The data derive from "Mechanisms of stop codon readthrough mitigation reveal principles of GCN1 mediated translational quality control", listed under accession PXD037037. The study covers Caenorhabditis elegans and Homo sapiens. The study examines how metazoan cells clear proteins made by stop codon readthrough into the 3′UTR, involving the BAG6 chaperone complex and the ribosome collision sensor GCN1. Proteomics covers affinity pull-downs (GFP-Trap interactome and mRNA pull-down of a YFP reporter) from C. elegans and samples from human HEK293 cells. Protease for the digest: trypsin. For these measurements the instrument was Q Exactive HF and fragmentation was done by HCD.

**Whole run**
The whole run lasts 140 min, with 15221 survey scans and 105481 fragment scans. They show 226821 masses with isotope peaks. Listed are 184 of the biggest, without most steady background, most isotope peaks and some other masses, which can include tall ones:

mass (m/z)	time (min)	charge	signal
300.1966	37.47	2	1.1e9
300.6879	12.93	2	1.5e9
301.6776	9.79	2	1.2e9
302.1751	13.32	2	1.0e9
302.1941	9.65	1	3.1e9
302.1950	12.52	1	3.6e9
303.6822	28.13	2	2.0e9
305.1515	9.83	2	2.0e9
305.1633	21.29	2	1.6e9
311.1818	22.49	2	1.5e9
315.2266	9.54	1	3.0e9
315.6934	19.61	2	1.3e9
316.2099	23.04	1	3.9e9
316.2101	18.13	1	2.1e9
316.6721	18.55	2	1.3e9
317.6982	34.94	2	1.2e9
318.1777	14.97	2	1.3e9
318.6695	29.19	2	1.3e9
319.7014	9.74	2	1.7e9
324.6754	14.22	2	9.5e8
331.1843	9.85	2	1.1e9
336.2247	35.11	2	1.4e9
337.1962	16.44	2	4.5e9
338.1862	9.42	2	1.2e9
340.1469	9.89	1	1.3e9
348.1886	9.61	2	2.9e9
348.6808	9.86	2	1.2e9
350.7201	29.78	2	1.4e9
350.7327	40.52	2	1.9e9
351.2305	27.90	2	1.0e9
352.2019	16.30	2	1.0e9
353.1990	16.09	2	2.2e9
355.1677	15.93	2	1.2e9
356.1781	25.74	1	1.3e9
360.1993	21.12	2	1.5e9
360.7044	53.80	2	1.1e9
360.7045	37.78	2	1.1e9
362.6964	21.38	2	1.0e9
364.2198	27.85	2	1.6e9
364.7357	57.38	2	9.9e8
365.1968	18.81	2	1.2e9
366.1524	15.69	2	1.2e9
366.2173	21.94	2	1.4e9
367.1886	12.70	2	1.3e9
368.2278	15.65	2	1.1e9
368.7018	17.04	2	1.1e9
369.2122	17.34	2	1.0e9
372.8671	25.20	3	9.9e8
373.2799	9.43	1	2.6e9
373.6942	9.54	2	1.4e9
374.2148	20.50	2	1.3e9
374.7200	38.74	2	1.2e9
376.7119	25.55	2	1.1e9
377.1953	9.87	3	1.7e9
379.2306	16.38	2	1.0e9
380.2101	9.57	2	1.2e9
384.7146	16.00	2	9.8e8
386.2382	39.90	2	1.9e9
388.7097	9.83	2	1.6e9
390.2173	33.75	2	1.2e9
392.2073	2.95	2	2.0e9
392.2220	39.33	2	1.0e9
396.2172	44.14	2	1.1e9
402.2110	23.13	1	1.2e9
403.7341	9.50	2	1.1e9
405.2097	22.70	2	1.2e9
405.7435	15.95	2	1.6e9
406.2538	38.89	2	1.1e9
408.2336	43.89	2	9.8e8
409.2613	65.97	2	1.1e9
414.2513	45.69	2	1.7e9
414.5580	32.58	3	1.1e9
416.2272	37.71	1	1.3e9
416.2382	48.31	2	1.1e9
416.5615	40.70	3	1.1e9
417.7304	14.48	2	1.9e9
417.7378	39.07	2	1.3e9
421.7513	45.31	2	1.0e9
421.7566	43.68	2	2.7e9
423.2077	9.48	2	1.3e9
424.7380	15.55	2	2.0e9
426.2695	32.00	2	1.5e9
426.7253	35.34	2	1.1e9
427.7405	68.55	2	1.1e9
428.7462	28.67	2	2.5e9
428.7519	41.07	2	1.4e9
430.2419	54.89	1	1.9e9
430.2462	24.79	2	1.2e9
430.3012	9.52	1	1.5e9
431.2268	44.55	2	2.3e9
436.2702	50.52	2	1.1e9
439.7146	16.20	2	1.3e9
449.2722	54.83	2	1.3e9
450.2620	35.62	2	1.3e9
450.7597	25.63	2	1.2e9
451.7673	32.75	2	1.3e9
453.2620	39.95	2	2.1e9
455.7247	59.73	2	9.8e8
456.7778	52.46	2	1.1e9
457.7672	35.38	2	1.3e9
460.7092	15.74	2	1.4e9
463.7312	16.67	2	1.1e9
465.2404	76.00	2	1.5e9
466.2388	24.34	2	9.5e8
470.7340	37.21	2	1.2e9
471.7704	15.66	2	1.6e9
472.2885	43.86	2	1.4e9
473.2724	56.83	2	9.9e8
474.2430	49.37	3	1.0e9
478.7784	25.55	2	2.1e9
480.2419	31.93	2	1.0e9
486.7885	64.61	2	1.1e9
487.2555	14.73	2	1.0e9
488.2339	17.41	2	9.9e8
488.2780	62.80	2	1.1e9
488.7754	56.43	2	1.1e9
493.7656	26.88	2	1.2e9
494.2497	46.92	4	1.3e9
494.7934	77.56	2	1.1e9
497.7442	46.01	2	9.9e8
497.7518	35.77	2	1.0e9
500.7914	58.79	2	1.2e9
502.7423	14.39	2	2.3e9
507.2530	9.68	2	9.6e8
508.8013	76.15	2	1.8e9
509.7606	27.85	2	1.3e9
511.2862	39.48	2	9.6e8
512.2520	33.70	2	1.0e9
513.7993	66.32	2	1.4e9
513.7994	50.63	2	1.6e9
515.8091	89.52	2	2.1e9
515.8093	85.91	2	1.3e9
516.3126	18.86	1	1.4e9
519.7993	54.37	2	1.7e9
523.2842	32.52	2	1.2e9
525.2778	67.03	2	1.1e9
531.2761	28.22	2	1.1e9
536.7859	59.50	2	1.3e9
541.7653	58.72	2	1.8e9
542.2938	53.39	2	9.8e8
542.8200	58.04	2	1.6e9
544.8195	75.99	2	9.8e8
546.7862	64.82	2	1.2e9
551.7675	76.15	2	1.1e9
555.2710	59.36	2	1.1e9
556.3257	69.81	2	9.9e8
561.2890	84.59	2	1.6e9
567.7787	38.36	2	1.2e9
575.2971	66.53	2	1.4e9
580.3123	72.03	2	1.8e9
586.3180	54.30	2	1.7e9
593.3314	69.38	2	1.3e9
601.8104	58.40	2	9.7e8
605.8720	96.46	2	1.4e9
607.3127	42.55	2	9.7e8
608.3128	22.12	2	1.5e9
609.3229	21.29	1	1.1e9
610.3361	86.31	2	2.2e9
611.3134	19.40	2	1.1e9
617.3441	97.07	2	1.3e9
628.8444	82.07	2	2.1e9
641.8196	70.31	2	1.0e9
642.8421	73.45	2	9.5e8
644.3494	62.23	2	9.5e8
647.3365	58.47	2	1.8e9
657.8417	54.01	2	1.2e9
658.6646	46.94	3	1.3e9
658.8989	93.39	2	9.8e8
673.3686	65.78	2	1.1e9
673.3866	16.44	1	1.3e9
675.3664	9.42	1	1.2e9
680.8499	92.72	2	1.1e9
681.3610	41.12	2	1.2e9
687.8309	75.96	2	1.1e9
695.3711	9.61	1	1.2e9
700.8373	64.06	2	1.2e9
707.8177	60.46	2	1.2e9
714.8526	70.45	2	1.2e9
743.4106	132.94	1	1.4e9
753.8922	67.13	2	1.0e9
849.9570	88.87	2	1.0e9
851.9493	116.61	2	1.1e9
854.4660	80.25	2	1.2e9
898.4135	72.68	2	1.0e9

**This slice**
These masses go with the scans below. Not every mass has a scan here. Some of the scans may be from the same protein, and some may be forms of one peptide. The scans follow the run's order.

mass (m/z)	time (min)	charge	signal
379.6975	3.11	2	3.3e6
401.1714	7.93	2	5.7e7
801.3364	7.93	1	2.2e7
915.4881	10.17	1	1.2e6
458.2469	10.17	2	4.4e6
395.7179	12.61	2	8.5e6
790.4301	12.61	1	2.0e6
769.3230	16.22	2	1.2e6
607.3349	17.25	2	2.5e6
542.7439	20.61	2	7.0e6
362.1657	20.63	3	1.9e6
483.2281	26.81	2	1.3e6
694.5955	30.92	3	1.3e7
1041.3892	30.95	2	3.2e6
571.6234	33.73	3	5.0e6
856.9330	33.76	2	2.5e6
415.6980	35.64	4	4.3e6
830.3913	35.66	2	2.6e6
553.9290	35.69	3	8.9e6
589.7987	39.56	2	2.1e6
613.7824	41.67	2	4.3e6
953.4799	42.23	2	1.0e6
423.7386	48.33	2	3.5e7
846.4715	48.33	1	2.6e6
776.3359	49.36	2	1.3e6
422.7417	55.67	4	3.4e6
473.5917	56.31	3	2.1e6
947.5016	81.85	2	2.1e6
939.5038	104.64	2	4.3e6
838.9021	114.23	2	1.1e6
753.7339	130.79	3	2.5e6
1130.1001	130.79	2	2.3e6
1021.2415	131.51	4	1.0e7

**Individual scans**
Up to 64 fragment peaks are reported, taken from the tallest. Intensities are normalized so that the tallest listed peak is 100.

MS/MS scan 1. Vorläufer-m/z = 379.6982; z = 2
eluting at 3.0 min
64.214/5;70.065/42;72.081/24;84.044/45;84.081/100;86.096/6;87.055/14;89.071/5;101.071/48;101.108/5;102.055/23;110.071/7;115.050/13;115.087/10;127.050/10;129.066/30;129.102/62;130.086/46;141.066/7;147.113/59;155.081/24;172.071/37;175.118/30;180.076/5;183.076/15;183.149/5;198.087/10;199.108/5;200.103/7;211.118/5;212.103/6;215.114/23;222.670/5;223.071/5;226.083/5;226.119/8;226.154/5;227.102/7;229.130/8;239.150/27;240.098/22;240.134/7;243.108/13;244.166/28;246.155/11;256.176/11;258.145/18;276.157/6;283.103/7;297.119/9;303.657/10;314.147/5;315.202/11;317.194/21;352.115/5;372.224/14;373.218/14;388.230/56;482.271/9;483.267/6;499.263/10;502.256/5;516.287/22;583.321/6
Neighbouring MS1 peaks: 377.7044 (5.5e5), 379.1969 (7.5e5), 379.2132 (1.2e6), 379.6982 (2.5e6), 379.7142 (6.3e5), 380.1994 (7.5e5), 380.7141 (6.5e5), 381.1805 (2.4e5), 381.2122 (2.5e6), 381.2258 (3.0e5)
First choice: GGGAQAAAR - secure
Ions assigned: 84.044: Imm-Q-17, 87.055: a(2), 101.071: Imm-Q, 115.050: b(2), 172.071: b(3), 175.118: y(1), 215.114: a(4), 229.130: y(2)-17, 243.108: b(4), 246.155: y(2), 314.147: int(GGAQ), 317.194: y(3), 388.230: y(4), 499.263: y(5)-17, 516.287: y(5)

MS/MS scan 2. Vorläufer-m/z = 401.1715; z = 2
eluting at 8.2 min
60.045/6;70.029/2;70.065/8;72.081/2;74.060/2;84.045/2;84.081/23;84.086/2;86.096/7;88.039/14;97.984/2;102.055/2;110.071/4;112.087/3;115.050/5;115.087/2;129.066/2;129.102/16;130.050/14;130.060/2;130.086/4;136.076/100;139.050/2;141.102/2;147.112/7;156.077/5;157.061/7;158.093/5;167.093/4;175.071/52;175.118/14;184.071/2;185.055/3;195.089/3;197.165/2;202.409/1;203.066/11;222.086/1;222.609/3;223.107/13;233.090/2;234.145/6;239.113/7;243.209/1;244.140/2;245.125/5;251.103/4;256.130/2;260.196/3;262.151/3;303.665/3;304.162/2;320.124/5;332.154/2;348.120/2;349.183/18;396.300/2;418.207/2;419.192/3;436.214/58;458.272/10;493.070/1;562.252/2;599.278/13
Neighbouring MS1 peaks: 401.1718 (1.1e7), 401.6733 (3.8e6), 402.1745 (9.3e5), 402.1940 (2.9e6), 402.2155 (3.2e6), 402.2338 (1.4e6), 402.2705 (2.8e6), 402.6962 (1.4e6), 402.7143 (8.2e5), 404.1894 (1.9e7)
First choice: DSYSSSR - secure
Ions assigned: 60.045: Imm-S, 88.039: a(1), 112.087: Imm-R-17, 136.076: Imm-Y, 158.093: y(1)-17, 175.071: a(2), 175.118: y(1), 185.055: b(2)-18, 203.066: b(2), 223.107: int(SY-28), 233.090: int(SY-18), 244.140: y(2)-18, 245.125: y(2)-17, 251.103: int(SY), 262.151: y(2), 332.154: y(3)-17, 348.120: b(3)-18, 349.183: y(3), 418.207: y(4)-18, 419.192: y(4)-17, 436.214: y(4), 599.278: y(5)

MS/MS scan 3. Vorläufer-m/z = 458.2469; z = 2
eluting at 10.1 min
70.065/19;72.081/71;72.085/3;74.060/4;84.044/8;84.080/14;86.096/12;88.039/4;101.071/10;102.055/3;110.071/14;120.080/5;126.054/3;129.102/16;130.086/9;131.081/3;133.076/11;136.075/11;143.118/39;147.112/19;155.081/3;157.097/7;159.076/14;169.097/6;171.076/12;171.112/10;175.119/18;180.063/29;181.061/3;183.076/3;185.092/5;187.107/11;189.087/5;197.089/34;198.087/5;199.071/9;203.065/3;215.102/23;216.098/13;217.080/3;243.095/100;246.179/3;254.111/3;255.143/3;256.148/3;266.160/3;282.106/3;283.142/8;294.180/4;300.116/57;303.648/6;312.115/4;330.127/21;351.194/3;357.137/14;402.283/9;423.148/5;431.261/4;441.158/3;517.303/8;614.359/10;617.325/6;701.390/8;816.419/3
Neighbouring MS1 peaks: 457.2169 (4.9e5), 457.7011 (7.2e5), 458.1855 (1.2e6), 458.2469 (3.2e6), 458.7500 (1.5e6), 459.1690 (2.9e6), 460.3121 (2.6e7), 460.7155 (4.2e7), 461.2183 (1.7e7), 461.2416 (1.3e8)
First choice: VDSPDVKR - secure
Ions assigned: 70.065: Imm-P, 72.081: Imm-V, 84.080: Imm-K-17, 88.039: Imm-D, 175.119: y(1), 187.107: a(2), 197.089: b(2)-18, 215.102: b(2), 282.106: int(DSP-18), 300.116: int(DSP), 351.194: y(6)^2, 402.283: y(3), 517.303: y(4), 614.359: y(5), 701.390: y(6), 816.419: y(7)

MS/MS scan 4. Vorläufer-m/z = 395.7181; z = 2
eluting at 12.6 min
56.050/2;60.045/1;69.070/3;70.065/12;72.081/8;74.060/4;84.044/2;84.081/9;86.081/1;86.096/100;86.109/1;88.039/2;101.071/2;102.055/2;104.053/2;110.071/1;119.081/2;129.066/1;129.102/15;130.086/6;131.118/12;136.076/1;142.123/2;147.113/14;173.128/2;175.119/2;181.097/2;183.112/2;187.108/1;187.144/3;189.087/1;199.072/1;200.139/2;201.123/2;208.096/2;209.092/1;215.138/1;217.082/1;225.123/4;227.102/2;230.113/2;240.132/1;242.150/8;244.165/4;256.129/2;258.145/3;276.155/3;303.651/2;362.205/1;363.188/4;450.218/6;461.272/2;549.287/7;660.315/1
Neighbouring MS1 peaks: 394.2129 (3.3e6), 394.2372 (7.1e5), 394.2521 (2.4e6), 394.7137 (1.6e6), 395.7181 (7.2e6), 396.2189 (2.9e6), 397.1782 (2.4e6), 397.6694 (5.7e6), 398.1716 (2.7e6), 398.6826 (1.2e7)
First choice: IQVSSEK - secure
Ions assigned: 60.045: Imm-S, 72.081: Imm-V, 84.044: Imm-E-18, 84.081: Imm-K-17, 86.096: Imm-L/I, 101.071: Imm-Q, 102.055: Imm-E, 129.102: y(1)-18, 130.086: y(1)-17, 147.113: y(1), 187.108: int(VS), 189.087: int(SE-28), 199.072: int(SE-18), 217.082: int(SE), 225.123: b(2)-17, 242.150: b(2), 258.145: y(2)-18, 276.155: y(2), 363.188: y(3), 450.218: y(4), 549.287: y(5), 660.315: y(6)-17

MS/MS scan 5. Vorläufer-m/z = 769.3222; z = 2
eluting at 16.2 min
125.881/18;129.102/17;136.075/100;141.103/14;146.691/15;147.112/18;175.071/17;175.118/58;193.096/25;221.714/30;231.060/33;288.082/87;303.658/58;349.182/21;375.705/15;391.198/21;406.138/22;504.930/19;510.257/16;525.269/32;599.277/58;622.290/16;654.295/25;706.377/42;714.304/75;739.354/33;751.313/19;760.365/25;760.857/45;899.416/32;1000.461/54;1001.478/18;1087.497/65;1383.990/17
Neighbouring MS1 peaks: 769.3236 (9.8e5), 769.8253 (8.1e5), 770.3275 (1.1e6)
First choice: DDGYSTK(cam)DSYSSR - favoured
Ions assigned: 136.075: Imm-Y, 175.071: int(SS), 175.118: y(1), 231.060: b(2), 288.082: b(3), 349.182: y(3), 599.277: y(5), 654.295: y(11)^2, 714.304: y(6), 899.416: y(7), 1000.461: y(8), 1087.497: y(9)

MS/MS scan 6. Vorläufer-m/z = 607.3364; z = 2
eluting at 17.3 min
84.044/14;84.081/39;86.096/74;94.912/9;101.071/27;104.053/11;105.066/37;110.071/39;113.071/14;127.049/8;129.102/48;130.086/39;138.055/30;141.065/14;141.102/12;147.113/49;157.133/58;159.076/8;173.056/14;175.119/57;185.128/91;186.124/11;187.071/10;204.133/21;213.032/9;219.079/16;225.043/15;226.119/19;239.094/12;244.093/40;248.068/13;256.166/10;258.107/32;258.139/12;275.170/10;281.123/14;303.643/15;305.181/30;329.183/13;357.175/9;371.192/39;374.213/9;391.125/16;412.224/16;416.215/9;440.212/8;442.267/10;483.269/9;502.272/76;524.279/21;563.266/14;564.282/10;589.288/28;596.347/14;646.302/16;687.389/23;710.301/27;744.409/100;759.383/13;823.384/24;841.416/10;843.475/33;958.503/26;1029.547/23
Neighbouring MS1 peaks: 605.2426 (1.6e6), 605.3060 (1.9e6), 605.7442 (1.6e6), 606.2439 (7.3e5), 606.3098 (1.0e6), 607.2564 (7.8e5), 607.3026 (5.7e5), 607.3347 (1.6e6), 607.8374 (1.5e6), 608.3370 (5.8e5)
First choice: LAADVGK(cam)GAAQR - favoured
Ions assigned: 84.044: Imm-Q-17, 86.096: Imm-L/I, 101.071: Imm-Q, 157.133: a(2), 159.076: int(AD-28), 175.119: y(1), 185.128: b(2), 187.071: int(AD), 256.166: b(3), 258.107: int(AAD), 357.175: int(AADV), 371.192: b(4), 374.213: y(3), 412.224: b(9)-17^2, 502.272: y(5), 687.389: y(6), 744.409: y(7), 843.475: y(8), 958.503: y(9), 1029.547: y(10)

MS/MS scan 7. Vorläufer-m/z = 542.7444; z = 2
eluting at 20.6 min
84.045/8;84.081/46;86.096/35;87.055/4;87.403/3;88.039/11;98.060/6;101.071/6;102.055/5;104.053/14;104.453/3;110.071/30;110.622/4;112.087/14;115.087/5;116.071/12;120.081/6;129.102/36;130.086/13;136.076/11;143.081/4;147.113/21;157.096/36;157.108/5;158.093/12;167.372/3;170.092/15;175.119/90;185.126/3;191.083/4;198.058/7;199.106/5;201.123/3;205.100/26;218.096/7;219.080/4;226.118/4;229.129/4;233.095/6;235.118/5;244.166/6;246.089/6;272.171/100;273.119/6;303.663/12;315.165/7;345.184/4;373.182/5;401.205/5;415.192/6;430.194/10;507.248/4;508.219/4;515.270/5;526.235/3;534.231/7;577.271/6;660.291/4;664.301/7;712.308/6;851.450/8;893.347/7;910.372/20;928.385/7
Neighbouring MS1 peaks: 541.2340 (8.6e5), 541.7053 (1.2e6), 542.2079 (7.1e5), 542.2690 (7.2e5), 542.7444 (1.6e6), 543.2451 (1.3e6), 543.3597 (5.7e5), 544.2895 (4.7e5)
First choice: RSEGFSMDR - secure
Ions assigned: 84.045: Imm-E-18, 88.039: Imm-D, 102.055: Imm-E, 104.053: Imm-M, 112.087: Imm-R-17, 120.081: Imm-F, 157.108: y(1)-18, 158.093: y(1)-17, 175.119: y(1), 273.119: y(2)-17, 345.184: a(3), 373.182: b(3), 508.219: y(4), 534.231: parent-17^2, 577.271: b(5), 664.301: b(6), 712.308: y(6), 893.347: b(8)-17, 910.372: b(8), 928.385: y(8)

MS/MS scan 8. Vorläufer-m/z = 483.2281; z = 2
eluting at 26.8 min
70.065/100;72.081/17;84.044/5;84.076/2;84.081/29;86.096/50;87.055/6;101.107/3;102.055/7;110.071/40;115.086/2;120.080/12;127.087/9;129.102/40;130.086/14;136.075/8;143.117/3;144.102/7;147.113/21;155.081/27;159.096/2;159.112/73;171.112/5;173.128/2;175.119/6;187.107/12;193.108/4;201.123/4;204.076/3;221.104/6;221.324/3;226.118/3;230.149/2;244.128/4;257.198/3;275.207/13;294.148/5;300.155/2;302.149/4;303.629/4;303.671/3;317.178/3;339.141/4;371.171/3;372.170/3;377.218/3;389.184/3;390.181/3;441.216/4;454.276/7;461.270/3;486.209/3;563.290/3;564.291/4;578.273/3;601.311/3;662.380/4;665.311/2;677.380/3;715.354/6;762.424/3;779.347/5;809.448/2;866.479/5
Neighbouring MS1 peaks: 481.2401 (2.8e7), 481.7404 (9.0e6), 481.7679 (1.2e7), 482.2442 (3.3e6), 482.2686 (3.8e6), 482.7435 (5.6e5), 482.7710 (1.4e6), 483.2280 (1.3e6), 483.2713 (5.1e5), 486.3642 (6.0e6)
First choice: SVNSHFM(ox)K - probable
Ions assigned: 72.081: Imm-V, 84.081: Imm-K-17, 87.055: Imm-N, 101.107: Imm-K, 110.071: Imm-H, 120.080: Imm-F, 129.102: y(1)-18, 130.086: y(1)-17, 147.113: y(1), 159.112: a(2), 187.107: b(2), 230.149: y(2)-64, 294.148: y(2), 339.141: int(NSH), 377.218: y(3)-64, 390.181: y(6)^2, 441.216: y(3), 486.209: int(NSHF), 578.273: y(4), 601.311: y(5)-64, 665.311: y(5), 715.354: y(6)-64, 779.347: y(6)

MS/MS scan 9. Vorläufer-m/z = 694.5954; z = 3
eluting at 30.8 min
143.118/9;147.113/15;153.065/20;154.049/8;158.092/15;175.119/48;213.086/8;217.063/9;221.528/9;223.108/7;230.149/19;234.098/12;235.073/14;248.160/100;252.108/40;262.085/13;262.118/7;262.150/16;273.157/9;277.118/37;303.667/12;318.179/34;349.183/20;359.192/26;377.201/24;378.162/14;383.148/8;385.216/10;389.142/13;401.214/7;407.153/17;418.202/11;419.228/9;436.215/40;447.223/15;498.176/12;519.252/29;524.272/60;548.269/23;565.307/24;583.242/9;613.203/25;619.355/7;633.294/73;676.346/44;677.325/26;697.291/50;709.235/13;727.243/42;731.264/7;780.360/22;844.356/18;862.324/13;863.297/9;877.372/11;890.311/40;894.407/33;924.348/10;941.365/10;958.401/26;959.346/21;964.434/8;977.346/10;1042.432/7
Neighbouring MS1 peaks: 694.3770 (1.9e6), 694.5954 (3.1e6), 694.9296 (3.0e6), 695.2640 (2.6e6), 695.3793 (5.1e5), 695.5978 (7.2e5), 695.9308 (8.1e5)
First choice: GGHMDDGGYSM(ox)NFNM(ox)SSSR - secure
Ions assigned: 158.092: y(1)-17, 175.119: y(1), 234.098: b(3)-18, 252.108: b(3), 262.150: y(2), 349.183: y(3), 383.148: b(4), 418.202: y(4)-18, 436.215: y(4), 498.176: b(5), 519.252: y(5)-64, 583.242: y(5), 613.203: b(6), 633.294: y(6)-64, 697.291: y(6), 709.235: b(8)-18, 727.243: b(8), 780.360: y(7)-64, 844.356: y(7), 890.311: b(9), 894.407: y(8)-64, 941.365: y(8)-17, 958.401: y(8), 977.346: b(10)

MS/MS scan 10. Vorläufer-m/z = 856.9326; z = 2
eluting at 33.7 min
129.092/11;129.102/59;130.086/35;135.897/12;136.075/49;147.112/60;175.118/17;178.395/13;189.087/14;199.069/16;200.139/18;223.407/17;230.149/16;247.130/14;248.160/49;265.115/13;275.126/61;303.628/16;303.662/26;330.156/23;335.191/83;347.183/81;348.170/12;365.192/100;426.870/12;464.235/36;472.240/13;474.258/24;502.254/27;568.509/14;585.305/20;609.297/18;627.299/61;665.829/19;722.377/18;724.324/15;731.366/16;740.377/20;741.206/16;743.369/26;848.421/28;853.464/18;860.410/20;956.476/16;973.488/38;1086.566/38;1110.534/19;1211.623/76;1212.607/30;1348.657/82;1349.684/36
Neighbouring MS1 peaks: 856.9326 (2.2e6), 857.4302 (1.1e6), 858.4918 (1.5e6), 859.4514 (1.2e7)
First choice: NLHHTQELLYESTK - secure
Ions assigned: 129.102: y(1)-18, 130.086: y(1)-17, 136.075: Imm-Y, 147.112: y(1), 189.087: int(ST), 200.139: a(2), 230.149: y(2)-18, 247.130: int(HH-28), 248.160: y(2), 275.126: int(HH), 335.191: y(3), 347.183: b(3)-18, 348.170: b(3)-17, 365.192: b(3), 464.235: y(4), 472.240: int(TQEL), 474.258: a(4), 502.254: b(4), 609.297: y(5)-18, 627.299: y(5), 665.829: y(11)-18^2, 722.377: y(6)-18, 731.366: b(6), 740.377: y(6), 743.369: y(12)^2, 848.421: parent-17^2, 853.464: y(7), 860.410: b(7), 973.488: b(8), 1086.566: b(9), 1211.623: y(10), 1348.657: y(11)

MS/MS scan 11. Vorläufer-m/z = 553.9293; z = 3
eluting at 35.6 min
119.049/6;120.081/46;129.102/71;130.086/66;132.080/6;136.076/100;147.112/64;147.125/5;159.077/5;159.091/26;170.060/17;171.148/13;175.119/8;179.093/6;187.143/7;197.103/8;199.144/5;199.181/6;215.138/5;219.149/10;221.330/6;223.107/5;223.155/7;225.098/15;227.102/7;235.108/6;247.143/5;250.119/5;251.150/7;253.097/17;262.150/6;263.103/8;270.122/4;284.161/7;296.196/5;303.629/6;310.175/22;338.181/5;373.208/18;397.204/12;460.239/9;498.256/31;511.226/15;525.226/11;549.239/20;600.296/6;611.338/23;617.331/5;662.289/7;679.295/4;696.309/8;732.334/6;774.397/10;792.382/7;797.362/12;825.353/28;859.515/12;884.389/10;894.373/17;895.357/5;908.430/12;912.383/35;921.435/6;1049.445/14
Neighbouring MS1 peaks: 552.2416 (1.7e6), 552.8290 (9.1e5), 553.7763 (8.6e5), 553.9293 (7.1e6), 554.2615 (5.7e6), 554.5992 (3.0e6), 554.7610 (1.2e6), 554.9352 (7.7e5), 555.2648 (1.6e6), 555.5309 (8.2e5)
First choice: YNRDFESHITSYK - secure
Ions assigned: 120.081: Imm-F, 129.102: y(1)-18, 130.086: y(1)-17, 136.076: Imm-Y, 147.112: y(1), 187.143: int(IT-28), 197.103: int(SH-28), 215.138: int(IT), 223.155: int(HI-28), 225.098: int(SH), 235.108: int(DF-28), 250.119: a(2), 251.150: int(HI), 263.103: int(DF), 310.175: y(2), 338.181: int(SHI), 397.204: y(3), 498.256: y(4), 525.226: b(8)^2, 549.239: b(4), 611.338: y(5), 696.309: b(5), 797.362: a(6), 825.353: b(6), 884.389: a(7), 894.373: b(7)-18, 895.357: b(7)-17, 912.383: b(7), 1049.445: b(8)

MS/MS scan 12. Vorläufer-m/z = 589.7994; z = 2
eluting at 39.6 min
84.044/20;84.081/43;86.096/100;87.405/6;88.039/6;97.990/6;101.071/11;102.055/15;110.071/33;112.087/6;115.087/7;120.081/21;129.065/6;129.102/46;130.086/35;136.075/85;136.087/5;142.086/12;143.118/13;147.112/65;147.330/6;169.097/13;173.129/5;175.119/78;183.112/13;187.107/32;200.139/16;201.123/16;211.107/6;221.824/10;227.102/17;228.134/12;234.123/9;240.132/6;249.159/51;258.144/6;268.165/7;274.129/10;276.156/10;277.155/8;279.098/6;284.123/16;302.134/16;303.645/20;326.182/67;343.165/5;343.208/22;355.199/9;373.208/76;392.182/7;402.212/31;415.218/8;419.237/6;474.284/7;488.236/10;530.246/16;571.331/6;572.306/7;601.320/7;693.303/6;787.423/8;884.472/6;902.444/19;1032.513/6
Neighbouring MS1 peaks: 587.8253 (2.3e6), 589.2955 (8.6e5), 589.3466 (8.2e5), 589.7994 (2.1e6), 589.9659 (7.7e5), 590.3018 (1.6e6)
First choice: LYDK(cm)IDPEK - favoured
Ions assigned: 84.044: Imm-E-18, 84.081: Imm-K-17, 86.096: Imm-L/I, 88.039: Imm-D, 102.055: Imm-E, 129.102: y(1)-18, 130.086: y(1)-17, 136.075: Imm-Y, 147.112: y(1), 249.159: a(2), 258.144: y(2)-18, 276.156: y(2), 277.155: b(2), 355.199: y(3)-18, 373.208: y(3), 392.182: b(3), 415.218: int(DK(cm)I), 488.236: y(4), 530.246: int(DK(cm)ID), 601.320: y(5), 787.423: y(6), 902.444: y(7)

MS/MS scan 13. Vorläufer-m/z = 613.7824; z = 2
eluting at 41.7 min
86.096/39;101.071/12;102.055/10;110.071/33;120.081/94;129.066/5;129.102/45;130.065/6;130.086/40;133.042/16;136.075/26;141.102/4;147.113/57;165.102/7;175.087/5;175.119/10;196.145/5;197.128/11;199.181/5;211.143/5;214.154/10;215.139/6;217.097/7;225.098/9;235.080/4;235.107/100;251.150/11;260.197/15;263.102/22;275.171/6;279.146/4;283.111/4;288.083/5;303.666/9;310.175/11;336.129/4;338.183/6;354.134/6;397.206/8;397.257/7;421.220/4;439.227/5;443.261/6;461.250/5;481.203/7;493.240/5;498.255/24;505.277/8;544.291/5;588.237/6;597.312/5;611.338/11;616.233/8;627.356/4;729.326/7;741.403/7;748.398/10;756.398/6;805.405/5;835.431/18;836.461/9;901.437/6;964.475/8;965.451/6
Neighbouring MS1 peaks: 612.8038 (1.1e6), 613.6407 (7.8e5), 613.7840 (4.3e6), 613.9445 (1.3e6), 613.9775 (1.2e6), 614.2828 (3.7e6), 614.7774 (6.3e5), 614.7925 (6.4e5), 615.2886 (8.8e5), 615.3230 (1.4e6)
Relative to scan 11, this peptide measures about 433.22 Da lighter. Shared peaks include scan 11's y(1), y(2), y(3), y(4) and y(5). Shifted by that mass: scan 11's b(8) to 616.233 (b(5) here).
First choice: DFESHITSYK - probable
Ions assigned: 86.096: Imm-L/I, 102.055: Imm-E, 110.071: Imm-H, 120.081: Imm-F, 129.102: y(1)-18, 130.086: y(1)-17, 136.075: Imm-Y, 147.113: y(1), 197.128: int(IT-18), 215.139: int(IT), 225.098: int(SH), 235.107: a(2), 251.150: int(HI), 263.102: b(2), 310.175: y(2), 338.183: int(SHI), 397.206: y(3), 439.227: int(SHIT), 498.255: y(4), 588.237: a(5), 611.338: y(5), 616.233: b(5), 729.326: b(6), 748.398: y(6), 835.431: y(7), 964.475: y(8)

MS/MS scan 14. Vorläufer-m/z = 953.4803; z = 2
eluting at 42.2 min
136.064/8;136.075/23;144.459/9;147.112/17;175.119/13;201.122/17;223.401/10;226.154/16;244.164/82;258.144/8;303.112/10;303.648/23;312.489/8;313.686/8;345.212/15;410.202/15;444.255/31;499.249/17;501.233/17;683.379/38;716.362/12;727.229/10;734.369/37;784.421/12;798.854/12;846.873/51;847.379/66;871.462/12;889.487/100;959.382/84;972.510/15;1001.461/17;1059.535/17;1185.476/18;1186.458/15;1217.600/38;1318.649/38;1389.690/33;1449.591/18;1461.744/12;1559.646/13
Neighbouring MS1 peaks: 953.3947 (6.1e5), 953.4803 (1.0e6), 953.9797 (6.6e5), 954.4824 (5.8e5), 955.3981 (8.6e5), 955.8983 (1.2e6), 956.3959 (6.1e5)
First choice: SLSSAAATGTSTSTPAAPTAR - secure
Ions assigned: 175.119: y(1), 201.122: b(2), 444.255: y(4), 499.249: b(6)-18, 683.379: y(7), 784.421: y(8), 871.462: y(9), 972.510: y(10), 1059.535: y(11), 1217.600: y(13), 1318.649: y(14), 1389.690: y(15)

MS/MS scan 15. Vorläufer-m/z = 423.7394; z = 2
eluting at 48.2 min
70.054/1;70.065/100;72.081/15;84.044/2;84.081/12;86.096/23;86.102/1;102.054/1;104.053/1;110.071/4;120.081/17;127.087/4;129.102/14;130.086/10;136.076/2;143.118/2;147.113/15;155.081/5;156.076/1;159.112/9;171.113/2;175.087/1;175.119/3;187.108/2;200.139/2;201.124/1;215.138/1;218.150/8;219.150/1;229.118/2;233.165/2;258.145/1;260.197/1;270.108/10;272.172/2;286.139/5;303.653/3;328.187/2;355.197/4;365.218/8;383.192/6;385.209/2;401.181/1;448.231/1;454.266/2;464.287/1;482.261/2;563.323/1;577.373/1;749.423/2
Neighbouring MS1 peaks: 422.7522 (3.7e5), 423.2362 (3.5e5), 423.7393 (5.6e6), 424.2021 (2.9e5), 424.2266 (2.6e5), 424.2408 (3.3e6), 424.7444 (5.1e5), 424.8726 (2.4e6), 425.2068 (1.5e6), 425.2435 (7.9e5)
First choice: PGDLVFAK - secure
Ions assigned: 70.065: Imm-P, 72.081: Imm-V, 84.081: Imm-K-17, 86.096: Imm-L/I, 120.081: Imm-F, 127.087: a(2), 129.102: y(1)-18, 130.086: y(1)-17, 147.113: y(1), 155.081: b(2), 200.139: y(2)-18, 201.124: y(2)-17, 218.150: y(2), 229.118: int(DL), 270.108: b(3), 286.139: int(GDL), 328.187: int(DLV), 355.197: a(4), 365.218: y(3), 383.192: b(4), 385.209: int(GDLV), 454.266: a(5), 464.287: y(4), 482.261: b(5), 577.373: y(5), 749.423: y(7)

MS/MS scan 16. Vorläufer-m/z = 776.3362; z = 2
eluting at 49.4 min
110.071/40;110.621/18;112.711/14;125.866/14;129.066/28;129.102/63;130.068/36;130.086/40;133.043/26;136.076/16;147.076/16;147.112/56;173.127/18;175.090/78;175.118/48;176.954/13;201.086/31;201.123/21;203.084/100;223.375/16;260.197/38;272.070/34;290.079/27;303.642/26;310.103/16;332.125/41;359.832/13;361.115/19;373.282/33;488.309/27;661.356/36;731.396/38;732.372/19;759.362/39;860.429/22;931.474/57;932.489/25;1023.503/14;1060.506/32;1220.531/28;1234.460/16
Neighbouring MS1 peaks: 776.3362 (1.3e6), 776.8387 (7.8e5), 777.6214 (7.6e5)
First choice: MAEC(cam)EAENEDLLK - secure
Ions assigned: 129.102: y(1)-18, 130.086: y(1)-17, 133.043: Imm-C(cam), 147.112: y(1), 175.090: a(2), 201.086: int(AE), 203.084: b(2), 260.197: y(2), 272.070: int(EC(cam)-18), 290.079: int(EC(cam)), 332.125: b(3), 361.115: int(AEC(cam)), 373.282: y(3), 488.309: y(4), 731.396: y(6), 860.429: y(7), 931.474: y(8), 1060.506: y(9), 1220.531: y(10)

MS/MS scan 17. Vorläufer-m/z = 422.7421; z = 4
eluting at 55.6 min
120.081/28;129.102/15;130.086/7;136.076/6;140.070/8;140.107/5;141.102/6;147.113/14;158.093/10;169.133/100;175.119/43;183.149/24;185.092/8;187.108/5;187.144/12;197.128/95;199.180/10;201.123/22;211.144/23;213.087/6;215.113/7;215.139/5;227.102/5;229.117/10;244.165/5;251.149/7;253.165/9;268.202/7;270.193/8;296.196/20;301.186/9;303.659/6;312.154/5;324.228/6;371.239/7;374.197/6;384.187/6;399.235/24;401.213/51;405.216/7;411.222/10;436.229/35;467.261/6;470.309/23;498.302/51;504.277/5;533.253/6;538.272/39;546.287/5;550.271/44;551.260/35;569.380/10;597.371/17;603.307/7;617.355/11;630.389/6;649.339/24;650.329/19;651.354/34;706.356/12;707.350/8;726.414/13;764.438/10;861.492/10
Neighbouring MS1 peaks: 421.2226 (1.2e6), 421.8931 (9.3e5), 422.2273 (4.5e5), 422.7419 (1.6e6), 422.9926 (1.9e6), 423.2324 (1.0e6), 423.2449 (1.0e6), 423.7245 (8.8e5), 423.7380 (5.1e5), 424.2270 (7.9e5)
First choice: LREVVETPLLHPER - secure
Ions assigned: 158.093: y(1)-17, 175.119: y(1), 253.165: b(2)-17, 270.193: b(2), 324.228: int(PLL), 371.239: a(3), 384.187: y(3)-17, 399.235: b(3), 401.213: y(3), 470.309: a(4), 498.302: b(4), 538.272: y(4), 597.371: b(5), 651.354: y(5), 726.414: b(6), 764.438: y(6), 861.492: y(7)

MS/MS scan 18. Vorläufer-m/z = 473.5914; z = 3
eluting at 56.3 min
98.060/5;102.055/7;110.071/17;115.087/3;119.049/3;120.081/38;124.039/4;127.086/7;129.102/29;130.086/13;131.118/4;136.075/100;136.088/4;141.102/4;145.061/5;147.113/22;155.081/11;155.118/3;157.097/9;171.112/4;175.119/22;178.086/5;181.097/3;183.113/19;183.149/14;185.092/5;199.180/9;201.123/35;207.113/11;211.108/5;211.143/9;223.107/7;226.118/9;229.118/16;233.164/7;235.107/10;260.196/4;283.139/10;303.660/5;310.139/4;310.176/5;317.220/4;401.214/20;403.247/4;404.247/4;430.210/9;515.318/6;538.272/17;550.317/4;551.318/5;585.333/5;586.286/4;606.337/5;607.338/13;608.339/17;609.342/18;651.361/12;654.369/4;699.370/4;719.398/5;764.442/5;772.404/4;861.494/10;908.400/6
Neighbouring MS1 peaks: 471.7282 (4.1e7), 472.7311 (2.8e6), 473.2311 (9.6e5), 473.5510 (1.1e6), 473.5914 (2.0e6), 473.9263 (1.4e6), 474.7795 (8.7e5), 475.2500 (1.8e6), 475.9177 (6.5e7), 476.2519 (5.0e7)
Against scan 17, this peptide measures about 269.19 Da lighter. Recurring here: that scan's y(1), y(3), y(4), y(5), y(6) and y(7). Shifted by that mass: that scan's b(4) to 229.118 (b(2) here).
First choice: EVVETPLLHPER - secure
Ions assigned: 102.055: a(1), 110.071: Imm-H, 175.119: y(1), 201.123: a(2), 211.108: b(2)-18, 229.118: b(2), 310.176: b(3)-18, 401.214: y(3), 538.272: y(4), 651.361: y(5), 764.442: y(6), 861.494: y(7)

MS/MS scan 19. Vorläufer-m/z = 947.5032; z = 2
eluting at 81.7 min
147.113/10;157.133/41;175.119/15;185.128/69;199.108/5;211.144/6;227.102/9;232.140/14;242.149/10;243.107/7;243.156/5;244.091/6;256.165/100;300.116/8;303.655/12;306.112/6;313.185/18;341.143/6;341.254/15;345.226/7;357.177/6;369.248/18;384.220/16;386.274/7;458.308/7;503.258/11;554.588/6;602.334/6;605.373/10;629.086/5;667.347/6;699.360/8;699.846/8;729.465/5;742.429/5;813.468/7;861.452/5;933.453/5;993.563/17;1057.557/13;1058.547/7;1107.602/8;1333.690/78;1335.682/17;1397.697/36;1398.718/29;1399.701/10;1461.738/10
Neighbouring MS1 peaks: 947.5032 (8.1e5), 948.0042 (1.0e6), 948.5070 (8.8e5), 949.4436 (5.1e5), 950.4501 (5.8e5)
First choice: AIALQPENPM(ox)AHFLLGR - secure
Ions assigned: 157.133: a(2), 175.119: y(1), 185.128: b(2), 199.108: int(PE-28), 227.102: int(PE), 232.140: y(2), 242.149: int(LQ), 244.091: int(EN), 256.165: b(3), 313.185: int(ALQ), 341.143: int(PEN), 341.254: a(4), 345.226: y(3), 369.248: b(4), 458.308: y(4), 605.373: y(5), 699.360: y(12)^2, 742.429: y(6), 813.468: y(7), 993.563: y(9)-64, 1057.557: y(9), 1107.602: y(10)-64, 1333.690: y(12)-64, 1397.697: y(12)

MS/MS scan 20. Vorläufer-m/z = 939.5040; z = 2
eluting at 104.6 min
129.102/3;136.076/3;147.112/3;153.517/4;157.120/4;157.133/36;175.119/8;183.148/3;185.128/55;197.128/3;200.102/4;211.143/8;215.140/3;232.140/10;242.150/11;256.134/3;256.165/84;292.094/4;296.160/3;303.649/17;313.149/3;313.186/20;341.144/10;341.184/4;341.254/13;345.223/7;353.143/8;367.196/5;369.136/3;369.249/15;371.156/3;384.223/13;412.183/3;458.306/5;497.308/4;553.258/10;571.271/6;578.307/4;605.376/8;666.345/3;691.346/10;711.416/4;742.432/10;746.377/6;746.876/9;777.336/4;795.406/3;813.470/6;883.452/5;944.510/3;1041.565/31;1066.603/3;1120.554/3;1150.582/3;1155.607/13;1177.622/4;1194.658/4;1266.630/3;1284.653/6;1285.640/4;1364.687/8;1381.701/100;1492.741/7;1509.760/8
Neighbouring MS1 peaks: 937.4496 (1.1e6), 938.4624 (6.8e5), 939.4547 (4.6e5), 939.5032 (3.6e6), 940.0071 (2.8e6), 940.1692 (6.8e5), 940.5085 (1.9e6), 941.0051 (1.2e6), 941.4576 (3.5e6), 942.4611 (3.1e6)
Compared with scan 19, the neutral mass is about 16.00 Da lighter. Recurring here: that scan's b(4), y(1), y(2), y(3), y(4), y(5), y(6) and y(7). Shifted by that mass: scan 19's y(9) to 1041.565, y(12) to 1381.701.
First choice: AIALQPENPMAHFLLGR - secure
Ions assigned: 157.133: a(2), 175.119: y(1), 185.128: b(2), 232.140: y(2), 242.150: int(LQ), 256.165: b(3), 313.186: int(ALQ), 341.144: int(PEN), 341.254: a(4), 345.223: y(3), 369.249: b(4), 458.306: y(4), 497.308: b(5), 578.307: y(10)^2, 605.376: y(5), 742.432: y(6), 746.377: y(13)-18^2, 746.876: y(13)-17^2, 813.470: y(7), 944.510: y(8), 1041.565: y(9), 1155.607: y(10), 1266.630: y(11)-18, 1284.653: y(11), 1364.687: y(12)-17, 1381.701: y(12), 1492.741: y(13)-17, 1509.760: y(13)

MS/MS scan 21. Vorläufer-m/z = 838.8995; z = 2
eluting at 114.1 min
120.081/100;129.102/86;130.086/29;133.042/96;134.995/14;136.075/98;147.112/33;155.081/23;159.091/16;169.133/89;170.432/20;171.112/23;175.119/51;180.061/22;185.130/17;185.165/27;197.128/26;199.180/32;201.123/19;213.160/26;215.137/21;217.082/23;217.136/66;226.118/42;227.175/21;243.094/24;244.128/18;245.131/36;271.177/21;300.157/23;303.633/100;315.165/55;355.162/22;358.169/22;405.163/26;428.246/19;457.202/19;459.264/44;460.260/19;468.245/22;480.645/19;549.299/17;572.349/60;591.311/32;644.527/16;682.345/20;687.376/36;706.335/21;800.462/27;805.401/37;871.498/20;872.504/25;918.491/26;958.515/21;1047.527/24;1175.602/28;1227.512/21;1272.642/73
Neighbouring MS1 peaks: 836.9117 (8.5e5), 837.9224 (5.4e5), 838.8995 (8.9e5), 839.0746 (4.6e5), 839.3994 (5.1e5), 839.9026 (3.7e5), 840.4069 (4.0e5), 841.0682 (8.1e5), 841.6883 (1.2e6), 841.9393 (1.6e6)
First choice: LMC(cam)PQEIVDYIAD(-h2o)K - probable
Ions assigned: 129.102: y(1)-18, 130.086: y(1)-17, 133.042: Imm-C(cam), 136.075: Imm-Y, 147.112: y(1), 217.136: a(2), 226.118: y(2)-18, 244.128: y(2), 245.131: b(2), 315.165: y(3), 355.162: int(PQE), 405.163: b(3), 428.246: y(4), 468.245: int(PQEI), 591.311: y(5), 706.335: y(6), 805.401: y(7), 918.491: y(8), 1047.527: y(9), 1175.602: y(10), 1272.642: y(11)

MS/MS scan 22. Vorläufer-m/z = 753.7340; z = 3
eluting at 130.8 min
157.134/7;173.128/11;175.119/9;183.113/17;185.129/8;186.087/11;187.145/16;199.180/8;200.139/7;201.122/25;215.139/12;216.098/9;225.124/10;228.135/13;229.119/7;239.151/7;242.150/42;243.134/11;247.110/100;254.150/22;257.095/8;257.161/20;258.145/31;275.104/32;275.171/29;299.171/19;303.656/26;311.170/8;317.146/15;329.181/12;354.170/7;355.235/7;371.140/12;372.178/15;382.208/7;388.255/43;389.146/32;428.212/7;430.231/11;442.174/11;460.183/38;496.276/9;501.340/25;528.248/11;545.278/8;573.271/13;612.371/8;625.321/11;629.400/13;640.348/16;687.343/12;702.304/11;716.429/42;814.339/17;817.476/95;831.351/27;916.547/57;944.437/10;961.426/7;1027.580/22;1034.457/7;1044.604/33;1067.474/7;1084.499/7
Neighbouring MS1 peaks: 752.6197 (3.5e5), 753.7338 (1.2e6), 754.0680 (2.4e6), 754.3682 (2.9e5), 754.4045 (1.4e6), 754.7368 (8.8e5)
First choice: C(cam)LN(deam)ALEELGTLQVTSQILQK - probable
Ions assigned: 157.134: int(AL-28), 173.128: int(VT-28), 183.113: int(VT-18), 185.129: int(AL), 187.145: int(TL-28), 200.139: int(QV-28), 201.122: int(VT), 215.139: int(TL), 216.098: int(SQ), 225.124: int(LE-18), 228.135: int(QV), 229.119: int(LN(deam)), 242.150: int(LQ), 243.134: int(LE), 257.161: y(2)-18, 258.145: y(2)-17, 275.171: y(2), 311.170: int(QVT-18), 317.146: int(TSQ), 329.181: int(QVT), 355.235: int(QIL), 371.140: b(3)-18, 372.178: int(LEE), 388.255: y(3), 389.146: b(3), 430.231: int(TSQI), 442.174: b(4)-18, 460.183: b(4), 501.340: y(4), 545.278: a(5), 573.271: b(5), 612.371: y(5)-17, 629.400: y(5), 702.304: b(6), 716.429: y(6), 814.339: b(7)-17, 817.476: y(7), 831.351: b(7), 916.547: y(8), 944.437: b(8), 1027.580: y(9)-17, 1044.604: y(9), 1084.499: b(10)-18

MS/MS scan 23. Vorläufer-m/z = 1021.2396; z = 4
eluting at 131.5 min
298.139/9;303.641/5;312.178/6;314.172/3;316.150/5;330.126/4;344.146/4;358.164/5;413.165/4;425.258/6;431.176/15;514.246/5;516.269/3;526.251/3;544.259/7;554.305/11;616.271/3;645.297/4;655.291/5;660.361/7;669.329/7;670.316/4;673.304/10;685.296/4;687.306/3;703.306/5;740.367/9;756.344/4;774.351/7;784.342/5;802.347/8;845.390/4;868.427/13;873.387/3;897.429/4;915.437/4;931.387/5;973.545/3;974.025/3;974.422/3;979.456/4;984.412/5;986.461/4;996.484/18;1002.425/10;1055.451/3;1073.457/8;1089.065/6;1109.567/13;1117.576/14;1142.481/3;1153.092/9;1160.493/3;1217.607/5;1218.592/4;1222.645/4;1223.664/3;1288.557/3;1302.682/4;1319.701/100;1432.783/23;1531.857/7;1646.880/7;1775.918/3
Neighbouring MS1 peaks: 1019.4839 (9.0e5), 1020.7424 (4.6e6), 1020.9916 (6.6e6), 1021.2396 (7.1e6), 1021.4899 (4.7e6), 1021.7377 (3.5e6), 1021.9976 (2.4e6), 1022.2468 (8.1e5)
First choice: DSLDLEEEAASGASSALEAGGSSGLEDVLPLLQQADELHR isolated at M+2 - secure
Ions assigned: 298.139: b(3)-18, 312.178: y(2), 314.172: int(ALE), 316.150: b(3), 330.126: int(EEA), 344.146: int(EDV), 413.165: b(4)-18, 425.258: y(3), 431.176: b(4), 516.269: a(5), 526.251: b(5)-18, 544.259: b(5), 554.305: y(4), 655.291: b(6)-18, 660.361: y(11)^2, 669.329: y(5), 673.304: b(6), 740.367: y(6), 774.351: a(7), 784.342: b(7)-18, 802.347: b(7), 868.427: y(7), 931.387: b(8), 979.456: y(8)-17, 984.412: b(9)-18, 996.484: y(8), 1002.425: b(9), 1055.451: b(10)-18, 1073.457: b(10), 1089.065: y(20)^2, 1109.567: y(9), 1117.576: y(21)^2, 1142.481: b(11)-18, 1153.092: y(22)^2, 1160.493: b(11), 1217.607: y(23)^2, 1222.645: y(10), 1288.557: b(13), 1302.682: y(11)-17, 1319.701: y(11), 1432.783: y(12), 1531.857: y(13), 1646.880: y(14), 1775.918: y(15)

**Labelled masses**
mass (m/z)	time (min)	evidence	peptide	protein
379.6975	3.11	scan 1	GGGAQAAAR	ALYREF
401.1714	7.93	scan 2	DSYSSSR	RBMX (or a close relative)
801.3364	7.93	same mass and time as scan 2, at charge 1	DSYSSSR	RBMX (or a close relative)
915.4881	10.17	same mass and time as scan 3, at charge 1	VDSPDVKR	HDGFL2
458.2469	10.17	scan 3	VDSPDVKR	HDGFL2
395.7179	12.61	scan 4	IQVSSEK	CCAR2
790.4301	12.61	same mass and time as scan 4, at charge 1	IQVSSEK	CCAR2
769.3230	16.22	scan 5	DDGYSTK(cam)DSYSSR (uncertain)	RBMX (or a close relative), if the peptide is right
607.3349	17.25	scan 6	LAADVGK(cam)GAAQR (uncertain)	SLC25A4, if the peptide is right
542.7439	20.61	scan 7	RSEGFSMDR	HDGFL2
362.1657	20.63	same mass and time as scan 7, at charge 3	RSEGFSMDR	HDGFL2
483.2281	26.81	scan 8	SVNSHFM(ox)K	NDUFAB1
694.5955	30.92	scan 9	GGHMDDGGYSM(ox)NFNM(ox)SSSR	RBMX (or a close relative)
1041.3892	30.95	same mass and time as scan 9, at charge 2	GGHMDDGGYSM(ox)NFNM(ox)SSSR	RBMX (or a close relative)
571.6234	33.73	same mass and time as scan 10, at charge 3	NLHHTQELLYESTK	CCDC77
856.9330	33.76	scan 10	NLHHTQELLYESTK	CCDC77
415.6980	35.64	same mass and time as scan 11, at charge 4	YNRDFESHITSYK	EIF3C (or a close relative)
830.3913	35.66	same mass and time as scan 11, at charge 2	YNRDFESHITSYK	EIF3C (or a close relative)
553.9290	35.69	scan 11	YNRDFESHITSYK	EIF3C (or a close relative)
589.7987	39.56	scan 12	LYDK(cm)IDPEK (uncertain)	NDUFAB1, if the peptide is right
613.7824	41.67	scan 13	DFESHITSYK	EIF3C (or a close relative)
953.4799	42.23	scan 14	SLSSAAATGTSTSTPAAPTAR	RSL1D1
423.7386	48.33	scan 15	PGDLVFAK	HDGFL2
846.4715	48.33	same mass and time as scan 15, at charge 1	PGDLVFAK	HDGFL2
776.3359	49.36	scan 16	MAEC(cam)EAENEDLLK	CCDC77
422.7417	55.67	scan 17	LREVVETPLLHPER	PSMC2 (or a close relative)
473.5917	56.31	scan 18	EVVETPLLHPER	PSMC2 (or a close relative)
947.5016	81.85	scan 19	AIALQPENPM(ox)AHFLLGR	RMDN3
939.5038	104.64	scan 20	AIALQPENPMAHFLLGR	RMDN3
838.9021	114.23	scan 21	LMC(cam)PQEIVDYIAD(-h2o)K	NDUFAB1
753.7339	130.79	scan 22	C(cam)LN(deam)ALEELGTLQVTSQILQK	HDGFL2
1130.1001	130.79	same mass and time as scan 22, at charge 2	C(cam)LN(deam)ALEELGTLQVTSQILQK	HDGFL2
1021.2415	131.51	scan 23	DSLDLEEEAASGASSALEAGGSSGLEDVLPLLQQADELHR isolated at M+2	RMDN3

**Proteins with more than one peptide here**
- Scans 2 and 9: 2 peptides of RNA-binding motif protein, X chromosome (RBMX, P38159, Homo sapiens). These scans cover residues 126-144 and 325-331 of its 391 residues. Each could also come from a close relative. Scan 5 may belong here too.
- Scans 3, 7, 15 and 22: 4 peptides of Hepatoma-derived growth factor-related protein 2 (HDGFL2, Q7Z4V5, Homo sapiens). These scans cover residues 7-14, 453-461 and 488-515 of its 671 residues.
- Scans 8 and 21: 2 peptides of Acyl carrier protein, mitochondrial (NDUFAB1, O14561, Homo sapiens). These scans cover residues 99-106 and 138-151 of its 156 residues. Scan 12 may belong here too.
- Scans 10 and 16: 2 peptides of Coiled-coil domain-containing protein 77 (CCDC77, Q9BR77, Homo sapiens). These scans cover residues 66-78 and 274-287 of its 488 residues.
- Scans 11 and 13: 2 peptides of Eukaryotic translation initiation factor 3 subunit C (EIF3C, Q99613, Homo sapiens). These scans cover residues 148-160 of its 913 residues. Each could also come from a close relative.
- Scans 17 and 18: 2 peptides of 26S proteasome regulatory subunit 7 (PSMC2, P35998, Homo sapiens). These scans cover residues 187-200 of its 433 residues. Each could also come from a close relative.
- Scans 19, 20 and 23: 2 peptides of Regulator of microtubule dynamics protein 3 (RMDN3, Q96TC7, Homo sapiens). These scans cover residues 211-250 and 355-371 of its 470 residues.